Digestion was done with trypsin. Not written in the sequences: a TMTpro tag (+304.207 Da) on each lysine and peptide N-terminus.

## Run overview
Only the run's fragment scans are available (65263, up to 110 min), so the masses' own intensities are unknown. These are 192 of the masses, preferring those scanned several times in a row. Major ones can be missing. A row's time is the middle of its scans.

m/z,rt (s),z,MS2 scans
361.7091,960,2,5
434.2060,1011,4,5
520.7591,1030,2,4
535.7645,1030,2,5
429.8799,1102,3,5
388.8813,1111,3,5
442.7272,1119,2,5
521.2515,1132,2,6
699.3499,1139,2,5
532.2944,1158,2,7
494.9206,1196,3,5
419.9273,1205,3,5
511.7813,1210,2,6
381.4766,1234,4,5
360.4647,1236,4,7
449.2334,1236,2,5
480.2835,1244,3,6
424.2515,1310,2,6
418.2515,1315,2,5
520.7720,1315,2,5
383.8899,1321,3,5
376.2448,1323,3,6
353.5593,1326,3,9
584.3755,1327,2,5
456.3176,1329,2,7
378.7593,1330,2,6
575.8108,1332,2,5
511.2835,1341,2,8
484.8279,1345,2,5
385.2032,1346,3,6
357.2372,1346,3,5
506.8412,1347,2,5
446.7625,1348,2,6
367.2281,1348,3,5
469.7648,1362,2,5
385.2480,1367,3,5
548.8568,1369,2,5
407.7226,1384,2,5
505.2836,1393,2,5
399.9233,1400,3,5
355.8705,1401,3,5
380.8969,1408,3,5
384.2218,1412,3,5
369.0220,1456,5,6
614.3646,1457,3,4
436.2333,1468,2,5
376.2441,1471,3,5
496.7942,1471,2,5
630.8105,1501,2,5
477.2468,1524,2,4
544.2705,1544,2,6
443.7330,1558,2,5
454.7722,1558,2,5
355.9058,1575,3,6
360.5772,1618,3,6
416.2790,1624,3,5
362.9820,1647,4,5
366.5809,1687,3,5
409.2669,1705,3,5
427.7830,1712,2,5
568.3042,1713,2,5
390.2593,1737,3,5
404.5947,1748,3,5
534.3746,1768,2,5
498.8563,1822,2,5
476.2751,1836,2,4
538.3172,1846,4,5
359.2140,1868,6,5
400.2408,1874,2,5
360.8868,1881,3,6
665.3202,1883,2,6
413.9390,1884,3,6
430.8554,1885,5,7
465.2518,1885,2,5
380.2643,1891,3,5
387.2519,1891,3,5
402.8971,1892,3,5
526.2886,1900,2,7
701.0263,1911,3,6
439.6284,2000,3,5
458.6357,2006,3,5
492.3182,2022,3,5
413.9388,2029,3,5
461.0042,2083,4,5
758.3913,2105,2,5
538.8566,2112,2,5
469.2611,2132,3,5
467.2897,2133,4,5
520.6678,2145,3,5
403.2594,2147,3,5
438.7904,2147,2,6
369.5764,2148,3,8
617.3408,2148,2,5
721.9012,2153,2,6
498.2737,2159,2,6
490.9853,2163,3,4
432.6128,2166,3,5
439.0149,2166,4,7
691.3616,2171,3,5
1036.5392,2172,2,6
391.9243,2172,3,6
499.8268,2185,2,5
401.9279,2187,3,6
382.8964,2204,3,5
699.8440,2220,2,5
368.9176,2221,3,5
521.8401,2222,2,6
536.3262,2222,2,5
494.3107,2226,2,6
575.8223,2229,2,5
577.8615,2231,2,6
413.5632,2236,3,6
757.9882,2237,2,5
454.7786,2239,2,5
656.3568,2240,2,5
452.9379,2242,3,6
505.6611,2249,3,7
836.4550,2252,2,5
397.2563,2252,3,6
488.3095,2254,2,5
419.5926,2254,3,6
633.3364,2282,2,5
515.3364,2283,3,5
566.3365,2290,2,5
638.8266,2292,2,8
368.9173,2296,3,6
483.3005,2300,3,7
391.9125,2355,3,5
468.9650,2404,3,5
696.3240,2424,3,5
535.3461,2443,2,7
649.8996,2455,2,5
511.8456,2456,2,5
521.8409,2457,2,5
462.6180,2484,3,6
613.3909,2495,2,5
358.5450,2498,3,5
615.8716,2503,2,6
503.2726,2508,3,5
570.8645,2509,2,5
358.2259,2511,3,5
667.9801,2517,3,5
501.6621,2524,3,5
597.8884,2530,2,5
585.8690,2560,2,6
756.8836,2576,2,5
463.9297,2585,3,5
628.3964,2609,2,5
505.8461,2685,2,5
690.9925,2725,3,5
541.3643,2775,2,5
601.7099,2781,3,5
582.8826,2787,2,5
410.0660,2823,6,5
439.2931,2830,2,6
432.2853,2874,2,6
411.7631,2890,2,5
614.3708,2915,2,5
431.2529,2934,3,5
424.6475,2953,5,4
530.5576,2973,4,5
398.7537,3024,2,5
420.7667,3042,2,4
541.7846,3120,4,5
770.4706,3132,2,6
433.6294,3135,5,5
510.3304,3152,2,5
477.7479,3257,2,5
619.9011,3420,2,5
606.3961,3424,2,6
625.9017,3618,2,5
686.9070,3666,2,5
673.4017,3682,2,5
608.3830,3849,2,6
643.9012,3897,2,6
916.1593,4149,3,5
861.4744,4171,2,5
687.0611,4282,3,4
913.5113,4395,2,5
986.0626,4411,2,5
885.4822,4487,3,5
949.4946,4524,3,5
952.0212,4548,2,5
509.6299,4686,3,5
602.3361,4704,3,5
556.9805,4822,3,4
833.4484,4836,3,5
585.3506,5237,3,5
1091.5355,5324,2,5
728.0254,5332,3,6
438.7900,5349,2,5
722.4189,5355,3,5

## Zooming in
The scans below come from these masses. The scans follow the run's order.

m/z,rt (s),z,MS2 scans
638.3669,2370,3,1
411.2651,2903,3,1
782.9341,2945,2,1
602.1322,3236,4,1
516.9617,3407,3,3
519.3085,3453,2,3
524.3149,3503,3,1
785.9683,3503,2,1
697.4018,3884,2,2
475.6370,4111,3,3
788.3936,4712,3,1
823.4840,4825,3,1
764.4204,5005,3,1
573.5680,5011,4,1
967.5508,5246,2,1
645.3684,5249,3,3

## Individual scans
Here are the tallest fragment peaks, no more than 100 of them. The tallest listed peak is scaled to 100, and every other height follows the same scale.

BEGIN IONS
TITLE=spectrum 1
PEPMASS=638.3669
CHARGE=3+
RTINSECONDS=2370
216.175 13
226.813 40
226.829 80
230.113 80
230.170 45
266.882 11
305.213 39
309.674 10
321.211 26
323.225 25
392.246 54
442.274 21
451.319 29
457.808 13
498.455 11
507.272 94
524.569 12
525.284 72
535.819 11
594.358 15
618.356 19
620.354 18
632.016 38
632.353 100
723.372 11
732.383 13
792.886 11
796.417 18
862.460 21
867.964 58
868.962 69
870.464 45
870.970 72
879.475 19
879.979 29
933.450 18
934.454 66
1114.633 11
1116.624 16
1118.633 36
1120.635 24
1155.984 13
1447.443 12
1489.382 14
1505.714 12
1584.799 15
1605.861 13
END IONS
Suggested sequence: unknown

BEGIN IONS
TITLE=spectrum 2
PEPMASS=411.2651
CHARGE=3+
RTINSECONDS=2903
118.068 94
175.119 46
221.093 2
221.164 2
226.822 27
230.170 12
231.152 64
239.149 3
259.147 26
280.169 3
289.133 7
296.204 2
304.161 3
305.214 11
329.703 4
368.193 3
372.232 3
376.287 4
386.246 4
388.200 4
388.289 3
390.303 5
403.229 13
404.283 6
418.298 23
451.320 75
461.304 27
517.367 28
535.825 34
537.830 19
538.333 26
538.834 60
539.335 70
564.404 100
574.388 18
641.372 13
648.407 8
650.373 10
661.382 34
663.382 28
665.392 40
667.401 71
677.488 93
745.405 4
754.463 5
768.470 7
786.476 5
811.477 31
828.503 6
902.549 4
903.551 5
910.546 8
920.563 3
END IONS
Suggested sequence: VGLVRVER, probability 99%
Assigned peaks: y1 at 175.119 | y2 at 304.161 | y3 at 403.229 | y4++ at 280.169 | y5++ at 329.703 | y6++ at 386.246 | y7 at 828.503 | b1 at 404.283 | b2 at 461.304 | b3 at 574.388 | y5-NH3 at 641.372 | y6-NH3 at 754.463 | y7-NH3 at 811.477 | a1 at 376.287 | whole tag at 305.214

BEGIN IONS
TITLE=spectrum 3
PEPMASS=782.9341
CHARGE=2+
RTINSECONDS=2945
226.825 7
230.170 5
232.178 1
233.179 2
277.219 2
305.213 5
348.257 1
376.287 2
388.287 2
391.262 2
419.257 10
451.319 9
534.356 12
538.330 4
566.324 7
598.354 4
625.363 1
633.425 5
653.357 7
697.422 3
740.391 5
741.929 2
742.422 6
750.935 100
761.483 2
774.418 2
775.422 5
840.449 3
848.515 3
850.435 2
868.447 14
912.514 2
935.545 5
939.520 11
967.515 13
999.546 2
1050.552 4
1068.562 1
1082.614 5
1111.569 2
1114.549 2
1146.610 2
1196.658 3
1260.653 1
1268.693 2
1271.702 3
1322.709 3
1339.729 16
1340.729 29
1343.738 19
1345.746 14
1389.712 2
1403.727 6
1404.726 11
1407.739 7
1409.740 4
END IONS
Suggested sequence: NFSSQVM[+15.9949]K, probability 99%
Assigned peaks: y1 at 451.319 | y2 at 598.354 | y3 at 697.422 | y5 at 912.514 | y6 at 999.546 | y7 at 1146.610 | b1 at 419.257 | b2 at 566.324 | b3 at 653.357 | b4 at 740.391 | b5 at 868.447 | b6 at 967.515 | b7 at 1114.549 | y2-CH4SO at 534.356 | y3-CH4SO at 633.425 | y4-CH4SO at 761.483 | y5-CH4SO at 848.515 | y6-CH4SO at 935.545 | y7-CH4SO at 1082.614 | b5-H2O at 850.435 | b7-CH4SO at 1050.552 | a1 at 391.262 | a2 at 538.330 | a3 at 625.363 | a5 at 840.449 | a6 at 939.520 | precursor-CH4SO++ at 750.935 | precursor-NH3++ at 774.418 | whole tag at 305.213

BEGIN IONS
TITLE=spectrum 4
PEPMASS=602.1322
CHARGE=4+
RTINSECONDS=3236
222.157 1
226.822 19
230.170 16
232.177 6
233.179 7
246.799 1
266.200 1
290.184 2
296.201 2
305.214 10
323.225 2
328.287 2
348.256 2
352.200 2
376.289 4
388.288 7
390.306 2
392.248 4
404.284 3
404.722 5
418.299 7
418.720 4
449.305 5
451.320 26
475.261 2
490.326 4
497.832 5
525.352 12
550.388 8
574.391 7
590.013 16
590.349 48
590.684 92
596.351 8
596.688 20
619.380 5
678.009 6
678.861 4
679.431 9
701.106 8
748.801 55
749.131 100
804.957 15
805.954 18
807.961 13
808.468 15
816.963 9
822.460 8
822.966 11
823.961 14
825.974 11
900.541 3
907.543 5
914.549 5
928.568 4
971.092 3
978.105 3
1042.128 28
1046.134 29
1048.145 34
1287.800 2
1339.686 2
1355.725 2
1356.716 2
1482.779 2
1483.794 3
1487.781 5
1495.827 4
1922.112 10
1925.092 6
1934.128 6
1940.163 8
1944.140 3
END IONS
Suggested sequence: LKESKVEEVK, probability 90%
Assigned peaks: y1 at 451.320 | y2 at 550.388 | y3 at 679.431 | y4 at 808.468 | y5 at 907.543 | b1 at 418.299 | b3++ at 490.326 | b8++ at 928.568 | b8+++ at 619.380 | b9++ at 978.105 | a1 at 390.306 | whole tag at 305.214

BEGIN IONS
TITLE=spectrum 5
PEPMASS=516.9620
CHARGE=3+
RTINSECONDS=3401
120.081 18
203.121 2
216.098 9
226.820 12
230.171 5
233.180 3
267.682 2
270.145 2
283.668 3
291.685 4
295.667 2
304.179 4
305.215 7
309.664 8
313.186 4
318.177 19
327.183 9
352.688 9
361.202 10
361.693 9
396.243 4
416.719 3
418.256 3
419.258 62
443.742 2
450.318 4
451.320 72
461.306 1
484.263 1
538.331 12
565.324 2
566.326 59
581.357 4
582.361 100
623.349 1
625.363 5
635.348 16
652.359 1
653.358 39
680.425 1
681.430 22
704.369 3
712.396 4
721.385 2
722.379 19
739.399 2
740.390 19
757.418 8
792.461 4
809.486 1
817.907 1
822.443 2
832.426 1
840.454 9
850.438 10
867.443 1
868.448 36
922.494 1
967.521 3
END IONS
Against scan 3, the neutral mass is about 15.99 Da lighter. The peaks in common include that scan's b1, b2, b3, b4, b5, b6 and y1. Shifted by that mass: scan 3's y2 to 582.361, y3 to 681.430.
Suggested sequence: NFSSQVMK, probability 99%
Assigned peaks: y1 at 451.320 | y2 at 582.361 | y2++ at 291.685 | y3 at 681.430 | y4 at 809.486 | b1 at 419.258 | b2 at 566.326 | b3 at 653.358 | b4 at 740.390 | b5 at 868.448 | b6 at 967.521 | y4-NH3 at 792.461 | b3-H2O at 635.348 | b4-H2O at 722.379 | b5-H2O at 850.438 | a2 at 538.331 | a3 at 625.363 | a4 at 712.396 | a5 at 840.454 | internal-SQ at 216.098 | imm. F at 120.081 | whole tag at 305.215

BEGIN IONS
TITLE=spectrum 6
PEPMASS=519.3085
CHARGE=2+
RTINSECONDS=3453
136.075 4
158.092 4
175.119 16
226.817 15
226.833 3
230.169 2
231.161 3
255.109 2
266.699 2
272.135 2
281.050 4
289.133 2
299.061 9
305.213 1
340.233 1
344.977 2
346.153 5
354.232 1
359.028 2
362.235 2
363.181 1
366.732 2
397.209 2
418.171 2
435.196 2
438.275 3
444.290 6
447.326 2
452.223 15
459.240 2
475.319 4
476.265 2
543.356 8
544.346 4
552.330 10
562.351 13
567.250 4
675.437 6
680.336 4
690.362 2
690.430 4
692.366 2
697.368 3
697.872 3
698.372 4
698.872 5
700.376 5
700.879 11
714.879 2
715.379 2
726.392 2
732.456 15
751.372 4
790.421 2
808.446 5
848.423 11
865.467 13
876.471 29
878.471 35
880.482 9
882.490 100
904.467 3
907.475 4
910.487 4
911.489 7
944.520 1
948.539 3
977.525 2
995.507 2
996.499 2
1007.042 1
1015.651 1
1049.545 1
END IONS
Suggested sequence: GLSLGMR, probability 99%
Assigned peaks: y1 at 175.119 | y3 at 363.181 | y4 at 476.265 | b1 at 362.235 | b2 at 475.319 | b3 at 562.351 | b4 at 675.437 | b5 at 732.456 | y1-NH3 at 158.092 | y2-NH3 at 289.133 | y3-NH3 at 346.153 | y4-NH3 at 459.240 | b3-H2O at 544.346 | a2 at 447.326 | whole tag at 305.213
Probably mixed in: RVFPAIDYNR (3+), giving y3 at 452.223 | y4 at 567.250 | y5 at 680.336 | y6 at 751.372 | y7 at 848.423

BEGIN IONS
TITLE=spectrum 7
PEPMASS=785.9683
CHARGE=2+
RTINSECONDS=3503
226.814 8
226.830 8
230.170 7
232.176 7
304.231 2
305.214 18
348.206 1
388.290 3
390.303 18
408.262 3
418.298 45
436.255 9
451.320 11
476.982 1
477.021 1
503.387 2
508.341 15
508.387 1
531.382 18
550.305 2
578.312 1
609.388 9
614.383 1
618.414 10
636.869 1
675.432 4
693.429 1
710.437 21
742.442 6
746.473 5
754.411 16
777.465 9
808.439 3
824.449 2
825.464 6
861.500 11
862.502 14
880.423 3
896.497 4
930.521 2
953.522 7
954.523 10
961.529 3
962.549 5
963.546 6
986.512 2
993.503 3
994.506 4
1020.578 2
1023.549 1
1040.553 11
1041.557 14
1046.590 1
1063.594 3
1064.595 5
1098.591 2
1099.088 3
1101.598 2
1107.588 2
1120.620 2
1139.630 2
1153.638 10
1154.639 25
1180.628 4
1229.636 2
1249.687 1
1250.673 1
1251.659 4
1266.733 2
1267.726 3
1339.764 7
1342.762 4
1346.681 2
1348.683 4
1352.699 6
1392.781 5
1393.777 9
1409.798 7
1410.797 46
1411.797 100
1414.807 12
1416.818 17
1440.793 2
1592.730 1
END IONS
Suggested sequence: ILSGADTTGK, probability 99%
Assigned peaks: y1 at 451.320 | y2 at 508.341 | y3 at 609.388 | y4 at 710.437 | y5 at 825.464 | y6 at 896.497 | y7 at 953.522 | y8 at 1040.553 | y9 at 1153.638 | b1 at 418.298 | b2 at 531.382 | b3 at 618.414 | b4 at 675.432 | b5 at 746.473 | b6 at 861.500 | b7 at 962.549 | b8 at 1063.594 | b9 at 1120.620 | y5-NH3 at 808.439 | a1 at 390.303 | a2 at 503.387 | whole tag at 305.214 | y8 iso1 at 1041.557

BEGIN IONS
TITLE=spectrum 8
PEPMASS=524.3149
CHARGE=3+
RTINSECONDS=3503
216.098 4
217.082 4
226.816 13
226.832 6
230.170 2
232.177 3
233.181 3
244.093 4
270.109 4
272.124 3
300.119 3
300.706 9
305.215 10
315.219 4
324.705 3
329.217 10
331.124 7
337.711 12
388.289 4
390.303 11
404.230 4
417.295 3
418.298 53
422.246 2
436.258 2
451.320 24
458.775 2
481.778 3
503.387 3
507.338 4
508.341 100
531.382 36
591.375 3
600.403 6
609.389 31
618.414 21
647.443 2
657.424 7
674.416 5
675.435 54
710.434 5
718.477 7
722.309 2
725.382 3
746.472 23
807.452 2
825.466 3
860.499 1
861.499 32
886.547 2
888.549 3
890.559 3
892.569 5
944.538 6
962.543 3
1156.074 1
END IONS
The same neutral mass as scan 7, at another charge and at about the same time. Recurring here: scan 7's b5, b6, b7, y1, y2, y3, y4 and y5.
Suggested sequence: ILSGADTTGK, probability 99%
Assigned peaks: y1 at 451.320 | y2 at 508.341 | y3 at 609.389 | y4 at 710.434 | y5 at 825.466 | b1 at 418.298 | b2 at 531.382 | b3 at 618.414 | b4 at 675.435 | b5 at 746.472 | b6 at 861.499 | b7 at 962.543 | y3-H2O at 591.375 | y5-H2O at 807.452 | y5-H2O++ at 404.230 | b3-H2O at 600.403 | b4-H2O at 657.424 | b7-H2O at 944.538 | a1 at 390.303 | a2 at 503.387 | a4 at 647.443 | a5 at 718.477 | internal-SGA at 216.098 | internal-DT at 217.082 | internal-GAD at 244.093 | internal-SGAD at 331.124 | whole tag at 305.215

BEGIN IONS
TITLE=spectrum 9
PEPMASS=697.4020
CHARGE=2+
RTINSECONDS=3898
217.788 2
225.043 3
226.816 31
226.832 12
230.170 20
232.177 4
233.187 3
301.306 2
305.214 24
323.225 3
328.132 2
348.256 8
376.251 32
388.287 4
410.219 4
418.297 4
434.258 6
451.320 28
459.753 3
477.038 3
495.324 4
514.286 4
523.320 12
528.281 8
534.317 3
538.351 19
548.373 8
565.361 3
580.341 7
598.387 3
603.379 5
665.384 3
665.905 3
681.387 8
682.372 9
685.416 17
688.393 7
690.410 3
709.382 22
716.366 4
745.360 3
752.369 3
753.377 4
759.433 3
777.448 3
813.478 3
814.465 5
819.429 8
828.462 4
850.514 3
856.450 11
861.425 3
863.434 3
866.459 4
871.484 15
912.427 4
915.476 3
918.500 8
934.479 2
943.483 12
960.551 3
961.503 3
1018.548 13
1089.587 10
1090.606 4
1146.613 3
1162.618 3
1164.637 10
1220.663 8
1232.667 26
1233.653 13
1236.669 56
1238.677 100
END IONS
Suggested sequence: AFGEFSK, probability 99%
Assigned peaks: y1 at 451.320 | y2 at 538.351 | y3 at 685.416 | y4 at 814.465 | y5 at 871.484 | y6 at 1018.548 | b1 at 376.251 | b2 at 523.320 | b3 at 580.341 | b4 at 709.382 | b5 at 856.450 | b6 at 943.483 | a1 at 348.256 | a2 at 495.324 | a4 at 681.387 | a5 at 828.462 | precursor-H2O++ at 688.393 | whole tag at 305.214

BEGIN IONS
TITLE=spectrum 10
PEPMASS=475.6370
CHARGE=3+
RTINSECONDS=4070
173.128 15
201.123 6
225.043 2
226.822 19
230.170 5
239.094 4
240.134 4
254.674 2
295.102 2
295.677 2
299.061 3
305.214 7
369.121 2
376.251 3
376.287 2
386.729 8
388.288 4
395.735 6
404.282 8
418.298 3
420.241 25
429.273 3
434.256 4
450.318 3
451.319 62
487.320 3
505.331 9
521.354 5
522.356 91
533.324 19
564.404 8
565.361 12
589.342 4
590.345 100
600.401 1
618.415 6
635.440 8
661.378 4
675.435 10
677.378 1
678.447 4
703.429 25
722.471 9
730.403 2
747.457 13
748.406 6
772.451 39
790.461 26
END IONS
Suggested sequence: DIGISIAK, probability 95%
Assigned peaks: y1 at 451.319 | y2 at 522.356 | y3 at 635.440 | y4 at 722.471 | b1 at 420.241 | b2 at 533.324 | b3 at 590.345 | b4 at 703.429 | b5 at 790.461 | y3-NH3 at 618.415 | b5-H2O at 772.451 | a2 at 505.331 | a4 at 675.435 | internal-IS-CO at 173.128 | internal-IS at 201.123 | whole tag at 305.214

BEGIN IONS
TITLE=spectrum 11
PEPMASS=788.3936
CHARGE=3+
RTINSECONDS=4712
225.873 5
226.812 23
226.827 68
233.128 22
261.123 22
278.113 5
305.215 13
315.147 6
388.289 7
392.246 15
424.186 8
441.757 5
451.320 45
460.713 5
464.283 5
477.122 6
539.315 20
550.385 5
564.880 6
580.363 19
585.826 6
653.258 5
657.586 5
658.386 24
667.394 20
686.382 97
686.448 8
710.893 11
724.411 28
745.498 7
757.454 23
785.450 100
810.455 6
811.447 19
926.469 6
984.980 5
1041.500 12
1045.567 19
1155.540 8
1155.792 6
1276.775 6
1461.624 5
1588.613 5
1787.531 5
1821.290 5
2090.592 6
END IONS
Suggested sequence: SFFVPYYNDDSGSEK, probability 99%
Assigned peaks: y1 at 451.320 | y2 at 580.363 | y3 at 667.394 | y4 at 724.411 | y5 at 811.447 | y6 at 926.469 | y7 at 1041.500 | y8 at 1155.540 | b1 at 392.246 | b2 at 539.315 | b3 at 686.382 | b4 at 785.450 | b6 at 1045.567 | a3 at 658.386 | a4 at 757.454 | internal-PY-CO at 233.128 | internal-PY at 261.123 | internal-YN at 278.113 | internal-PYY at 424.186 | internal-PYYND at 653.258 | whole tag at 305.215

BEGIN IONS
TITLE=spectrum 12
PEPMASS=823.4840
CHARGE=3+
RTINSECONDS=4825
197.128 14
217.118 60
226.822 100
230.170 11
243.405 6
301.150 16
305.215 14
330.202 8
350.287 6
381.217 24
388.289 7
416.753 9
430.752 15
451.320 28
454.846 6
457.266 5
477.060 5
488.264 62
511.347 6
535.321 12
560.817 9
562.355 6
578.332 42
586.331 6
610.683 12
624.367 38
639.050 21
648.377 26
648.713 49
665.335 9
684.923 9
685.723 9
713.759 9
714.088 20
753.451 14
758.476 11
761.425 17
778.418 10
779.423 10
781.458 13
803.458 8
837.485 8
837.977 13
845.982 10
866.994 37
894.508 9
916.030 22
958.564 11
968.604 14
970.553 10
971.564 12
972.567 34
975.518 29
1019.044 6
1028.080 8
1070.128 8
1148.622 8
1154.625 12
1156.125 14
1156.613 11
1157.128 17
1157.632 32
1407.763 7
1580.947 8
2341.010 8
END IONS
Suggested sequence: TFAHVDPVKEPIPVIPT, probability 99%
Assigned peaks: y2 at 217.118 | y3 at 330.202 | y15++ at 958.564 | b3 at 624.367 | b4 at 761.425 | b4++ at 381.217 | b5++ at 430.752 | b6 at 975.518 | b6++ at 488.264 | b8++ at 586.331 | b10++ at 866.994 | b14++ at 1070.128 | b2-H2O at 535.321 | internal-PVKE at 758.476 | internal-PVKEPI at 968.604 | whole tag at 305.215

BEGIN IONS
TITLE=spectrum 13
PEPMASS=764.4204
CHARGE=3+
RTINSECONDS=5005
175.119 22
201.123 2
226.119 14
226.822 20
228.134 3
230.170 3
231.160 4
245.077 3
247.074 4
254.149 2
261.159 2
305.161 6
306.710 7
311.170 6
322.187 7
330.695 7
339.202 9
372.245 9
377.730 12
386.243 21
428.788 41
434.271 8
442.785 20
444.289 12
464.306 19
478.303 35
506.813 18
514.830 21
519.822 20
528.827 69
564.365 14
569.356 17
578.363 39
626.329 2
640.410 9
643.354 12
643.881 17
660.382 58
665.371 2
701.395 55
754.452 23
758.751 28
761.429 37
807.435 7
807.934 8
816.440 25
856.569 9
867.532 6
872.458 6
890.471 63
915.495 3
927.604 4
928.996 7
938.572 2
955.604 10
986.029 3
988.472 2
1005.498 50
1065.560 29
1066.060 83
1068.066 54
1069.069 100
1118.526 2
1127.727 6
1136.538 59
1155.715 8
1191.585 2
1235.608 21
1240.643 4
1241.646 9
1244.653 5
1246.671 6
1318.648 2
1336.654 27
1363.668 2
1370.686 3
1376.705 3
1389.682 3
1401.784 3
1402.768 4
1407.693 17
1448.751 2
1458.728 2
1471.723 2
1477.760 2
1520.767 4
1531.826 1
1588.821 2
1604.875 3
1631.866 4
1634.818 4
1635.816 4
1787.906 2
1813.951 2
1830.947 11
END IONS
Suggested sequence: RPVNIATVMDETPQLFR, probability 99%
Assigned peaks: y1 at 175.119 | y2 at 322.187 | y5 at 660.382 | y5++ at 330.695 | y6 at 761.429 | y7 at 890.471 | y8 at 1005.498 | y9 at 1136.538 | y10 at 1235.608 | y11 at 1336.654 | y12 at 1407.693 | y13 at 1520.767 | y14 at 1634.818 | y16 at 1830.947 | b1++ at 231.160 | b4++ at 386.243 | b5++ at 442.785 | b6 at 955.604 | b6++ at 478.303 | b7++ at 528.827 | b8 at 1155.715 | b8++ at 578.363 | b9++ at 643.881 | b10 at 1401.784 | b10++ at 701.395 | b12 at 1631.866 | b12++ at 816.440 | b14++ at 928.996 | y2-NH3 at 305.161 | y5-NH3 at 643.354 | y7-H2O at 872.458 | y8-NH3 at 988.472 | y9-H2O at 1118.526 | y11-H2O at 1318.648 | y12-H2O at 1389.682 | b3-NH3 at 640.410 | b4-NH3 at 754.452 | b4-NH3++ at 377.730 | b5-NH3 at 867.532 | b5-NH3++ at 434.271 | b6-NH3 at 938.572 | b7-H2O++ at 519.822 | b8-H2O++ at 569.356 | b12-H2O++ at 807.435 | a6 at 927.604 | a8 at 1127.727 | precursor-NH3+++ at 758.751 | internal-TV at 201.123 | internal-PQ at 226.119 | internal-NI at 228.134 | internal-DE at 245.077 | internal-MD at 247.074 | internal-LF at 261.159 | internal-PVN at 311.170 | internal-PQL at 339.202 | b12-H2O++ iso1 at 807.934 | y14 iso1 at 1635.816

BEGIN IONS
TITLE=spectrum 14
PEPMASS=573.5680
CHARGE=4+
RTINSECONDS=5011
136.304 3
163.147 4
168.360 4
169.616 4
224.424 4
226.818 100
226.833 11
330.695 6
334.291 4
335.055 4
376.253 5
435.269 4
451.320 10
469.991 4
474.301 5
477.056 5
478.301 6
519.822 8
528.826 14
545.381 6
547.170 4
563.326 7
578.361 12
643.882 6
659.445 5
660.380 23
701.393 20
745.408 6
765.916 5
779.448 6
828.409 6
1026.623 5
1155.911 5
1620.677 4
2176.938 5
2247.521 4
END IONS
The same neutral mass as scan 13, at another charge and at about the same time. Recurring here: that scan's b6++, b7++, b8++, b9++, b10++, y5 and y5++.
Suggested sequence: RPVNIATVMDETPQLFR, probability 99%
Assigned peaks: y3 at 435.269 | y4 at 563.326 | y5 at 660.380 | y5++ at 330.695 | b6++ at 478.301 | b7++ at 528.826 | b8++ at 578.361 | b9++ at 643.882 | b10++ at 701.393 | b11++ at 765.916 | b7-H2O++ at 519.822

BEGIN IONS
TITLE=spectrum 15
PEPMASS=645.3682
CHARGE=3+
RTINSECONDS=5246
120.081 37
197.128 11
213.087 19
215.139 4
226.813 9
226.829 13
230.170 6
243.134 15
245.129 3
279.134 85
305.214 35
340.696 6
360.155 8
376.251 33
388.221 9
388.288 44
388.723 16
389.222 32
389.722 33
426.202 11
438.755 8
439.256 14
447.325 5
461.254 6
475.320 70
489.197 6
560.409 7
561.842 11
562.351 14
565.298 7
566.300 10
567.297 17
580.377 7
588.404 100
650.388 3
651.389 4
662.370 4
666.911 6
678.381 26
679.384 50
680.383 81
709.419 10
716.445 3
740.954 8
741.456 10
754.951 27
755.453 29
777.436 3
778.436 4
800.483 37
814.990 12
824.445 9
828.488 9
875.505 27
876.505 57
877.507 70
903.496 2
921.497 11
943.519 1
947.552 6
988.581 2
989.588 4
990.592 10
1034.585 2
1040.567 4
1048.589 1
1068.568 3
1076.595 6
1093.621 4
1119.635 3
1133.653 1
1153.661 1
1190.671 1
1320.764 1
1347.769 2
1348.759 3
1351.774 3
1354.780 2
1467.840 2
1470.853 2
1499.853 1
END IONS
Suggested sequence: AVLPDFEKFPY, probability 99%
Assigned peaks: y2 at 279.134 | y3 at 426.202 | b1 at 376.251 | b2 at 475.320 | b3 at 588.404 | b5 at 800.483 | b6 at 947.552 | b7 at 1076.595 | b8++ at 754.951 | b9++ at 828.488 | a2 at 447.325 | a3 at 560.409 | internal-PDF at 360.155 | internal-PDFE at 489.197 | internal-FEK at 709.419 | internal-DFEK at 824.445 | internal-PDFEK at 921.497 | internal-PDFEKF at 1068.568 | imm. F at 120.081 | whole tag at 305.214 | b8++ iso1 at 755.453

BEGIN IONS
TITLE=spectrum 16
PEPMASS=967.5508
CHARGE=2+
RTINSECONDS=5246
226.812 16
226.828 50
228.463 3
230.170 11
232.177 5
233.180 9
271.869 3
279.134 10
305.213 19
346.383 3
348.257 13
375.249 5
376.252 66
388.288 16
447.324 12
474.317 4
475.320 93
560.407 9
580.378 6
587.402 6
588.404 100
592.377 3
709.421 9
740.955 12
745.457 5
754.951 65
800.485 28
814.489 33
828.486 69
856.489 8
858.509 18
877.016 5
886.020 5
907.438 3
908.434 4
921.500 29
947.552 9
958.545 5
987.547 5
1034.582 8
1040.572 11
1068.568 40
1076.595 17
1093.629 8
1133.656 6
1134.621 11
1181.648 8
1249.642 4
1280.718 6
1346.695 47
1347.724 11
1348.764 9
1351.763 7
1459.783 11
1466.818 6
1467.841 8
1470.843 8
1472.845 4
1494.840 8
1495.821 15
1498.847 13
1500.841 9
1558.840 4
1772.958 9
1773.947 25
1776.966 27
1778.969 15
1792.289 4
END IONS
The same neutral mass as scan 15, in a different charge state and at about the same time. Shared peaks include that scan's b2, b3, b5, b6, b7, b8++, b9++ and y2.
Suggested sequence: AVLPDFEKFPY, probability 99%
Assigned peaks: y2 at 279.134 | y4 at 858.509 | y5 at 987.547 | y6 at 1134.621 | y7 at 1249.642 | y8 at 1346.695 | y9 at 1459.783 | y10 at 1558.840 | b1 at 376.252 | b2 at 475.320 | b3 at 588.404 | b5 at 800.485 | b6 at 947.552 | b7 at 1076.595 | b8++ at 754.951 | b9++ at 828.486 | b10++ at 877.016 | a1 at 348.257 | a2 at 447.324 | a3 at 560.407 | precursor-H2O++ at 958.545 | internal-KF at 580.378 | internal-FEK at 709.421 | internal-FEKF at 856.489 | internal-PDFEK at 921.500 | internal-PDFEKF at 1068.568 | whole tag at 305.213

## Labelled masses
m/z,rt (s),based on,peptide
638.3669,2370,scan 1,unknown
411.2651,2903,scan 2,VGLVRVER
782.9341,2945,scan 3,NFSSQVM[+15.9949]K
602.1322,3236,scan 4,LKESKVEEVK
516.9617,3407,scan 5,NFSSQVMK
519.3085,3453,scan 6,GLSLGMR
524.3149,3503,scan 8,ILSGADTTGK
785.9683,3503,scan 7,ILSGADTTGK
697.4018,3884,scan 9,AFGEFSK
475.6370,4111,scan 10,DIGISIAK
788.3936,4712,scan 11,SFFVPYYNDDSGSEK
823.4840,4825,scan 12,TFAHVDPVKEPIPVIPT
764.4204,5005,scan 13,RPVNIATVMDETPQLFR
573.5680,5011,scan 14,RPVNIATVMDETPQLFR
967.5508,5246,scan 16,AVLPDFEKFPY
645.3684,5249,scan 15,AVLPDFEKFPY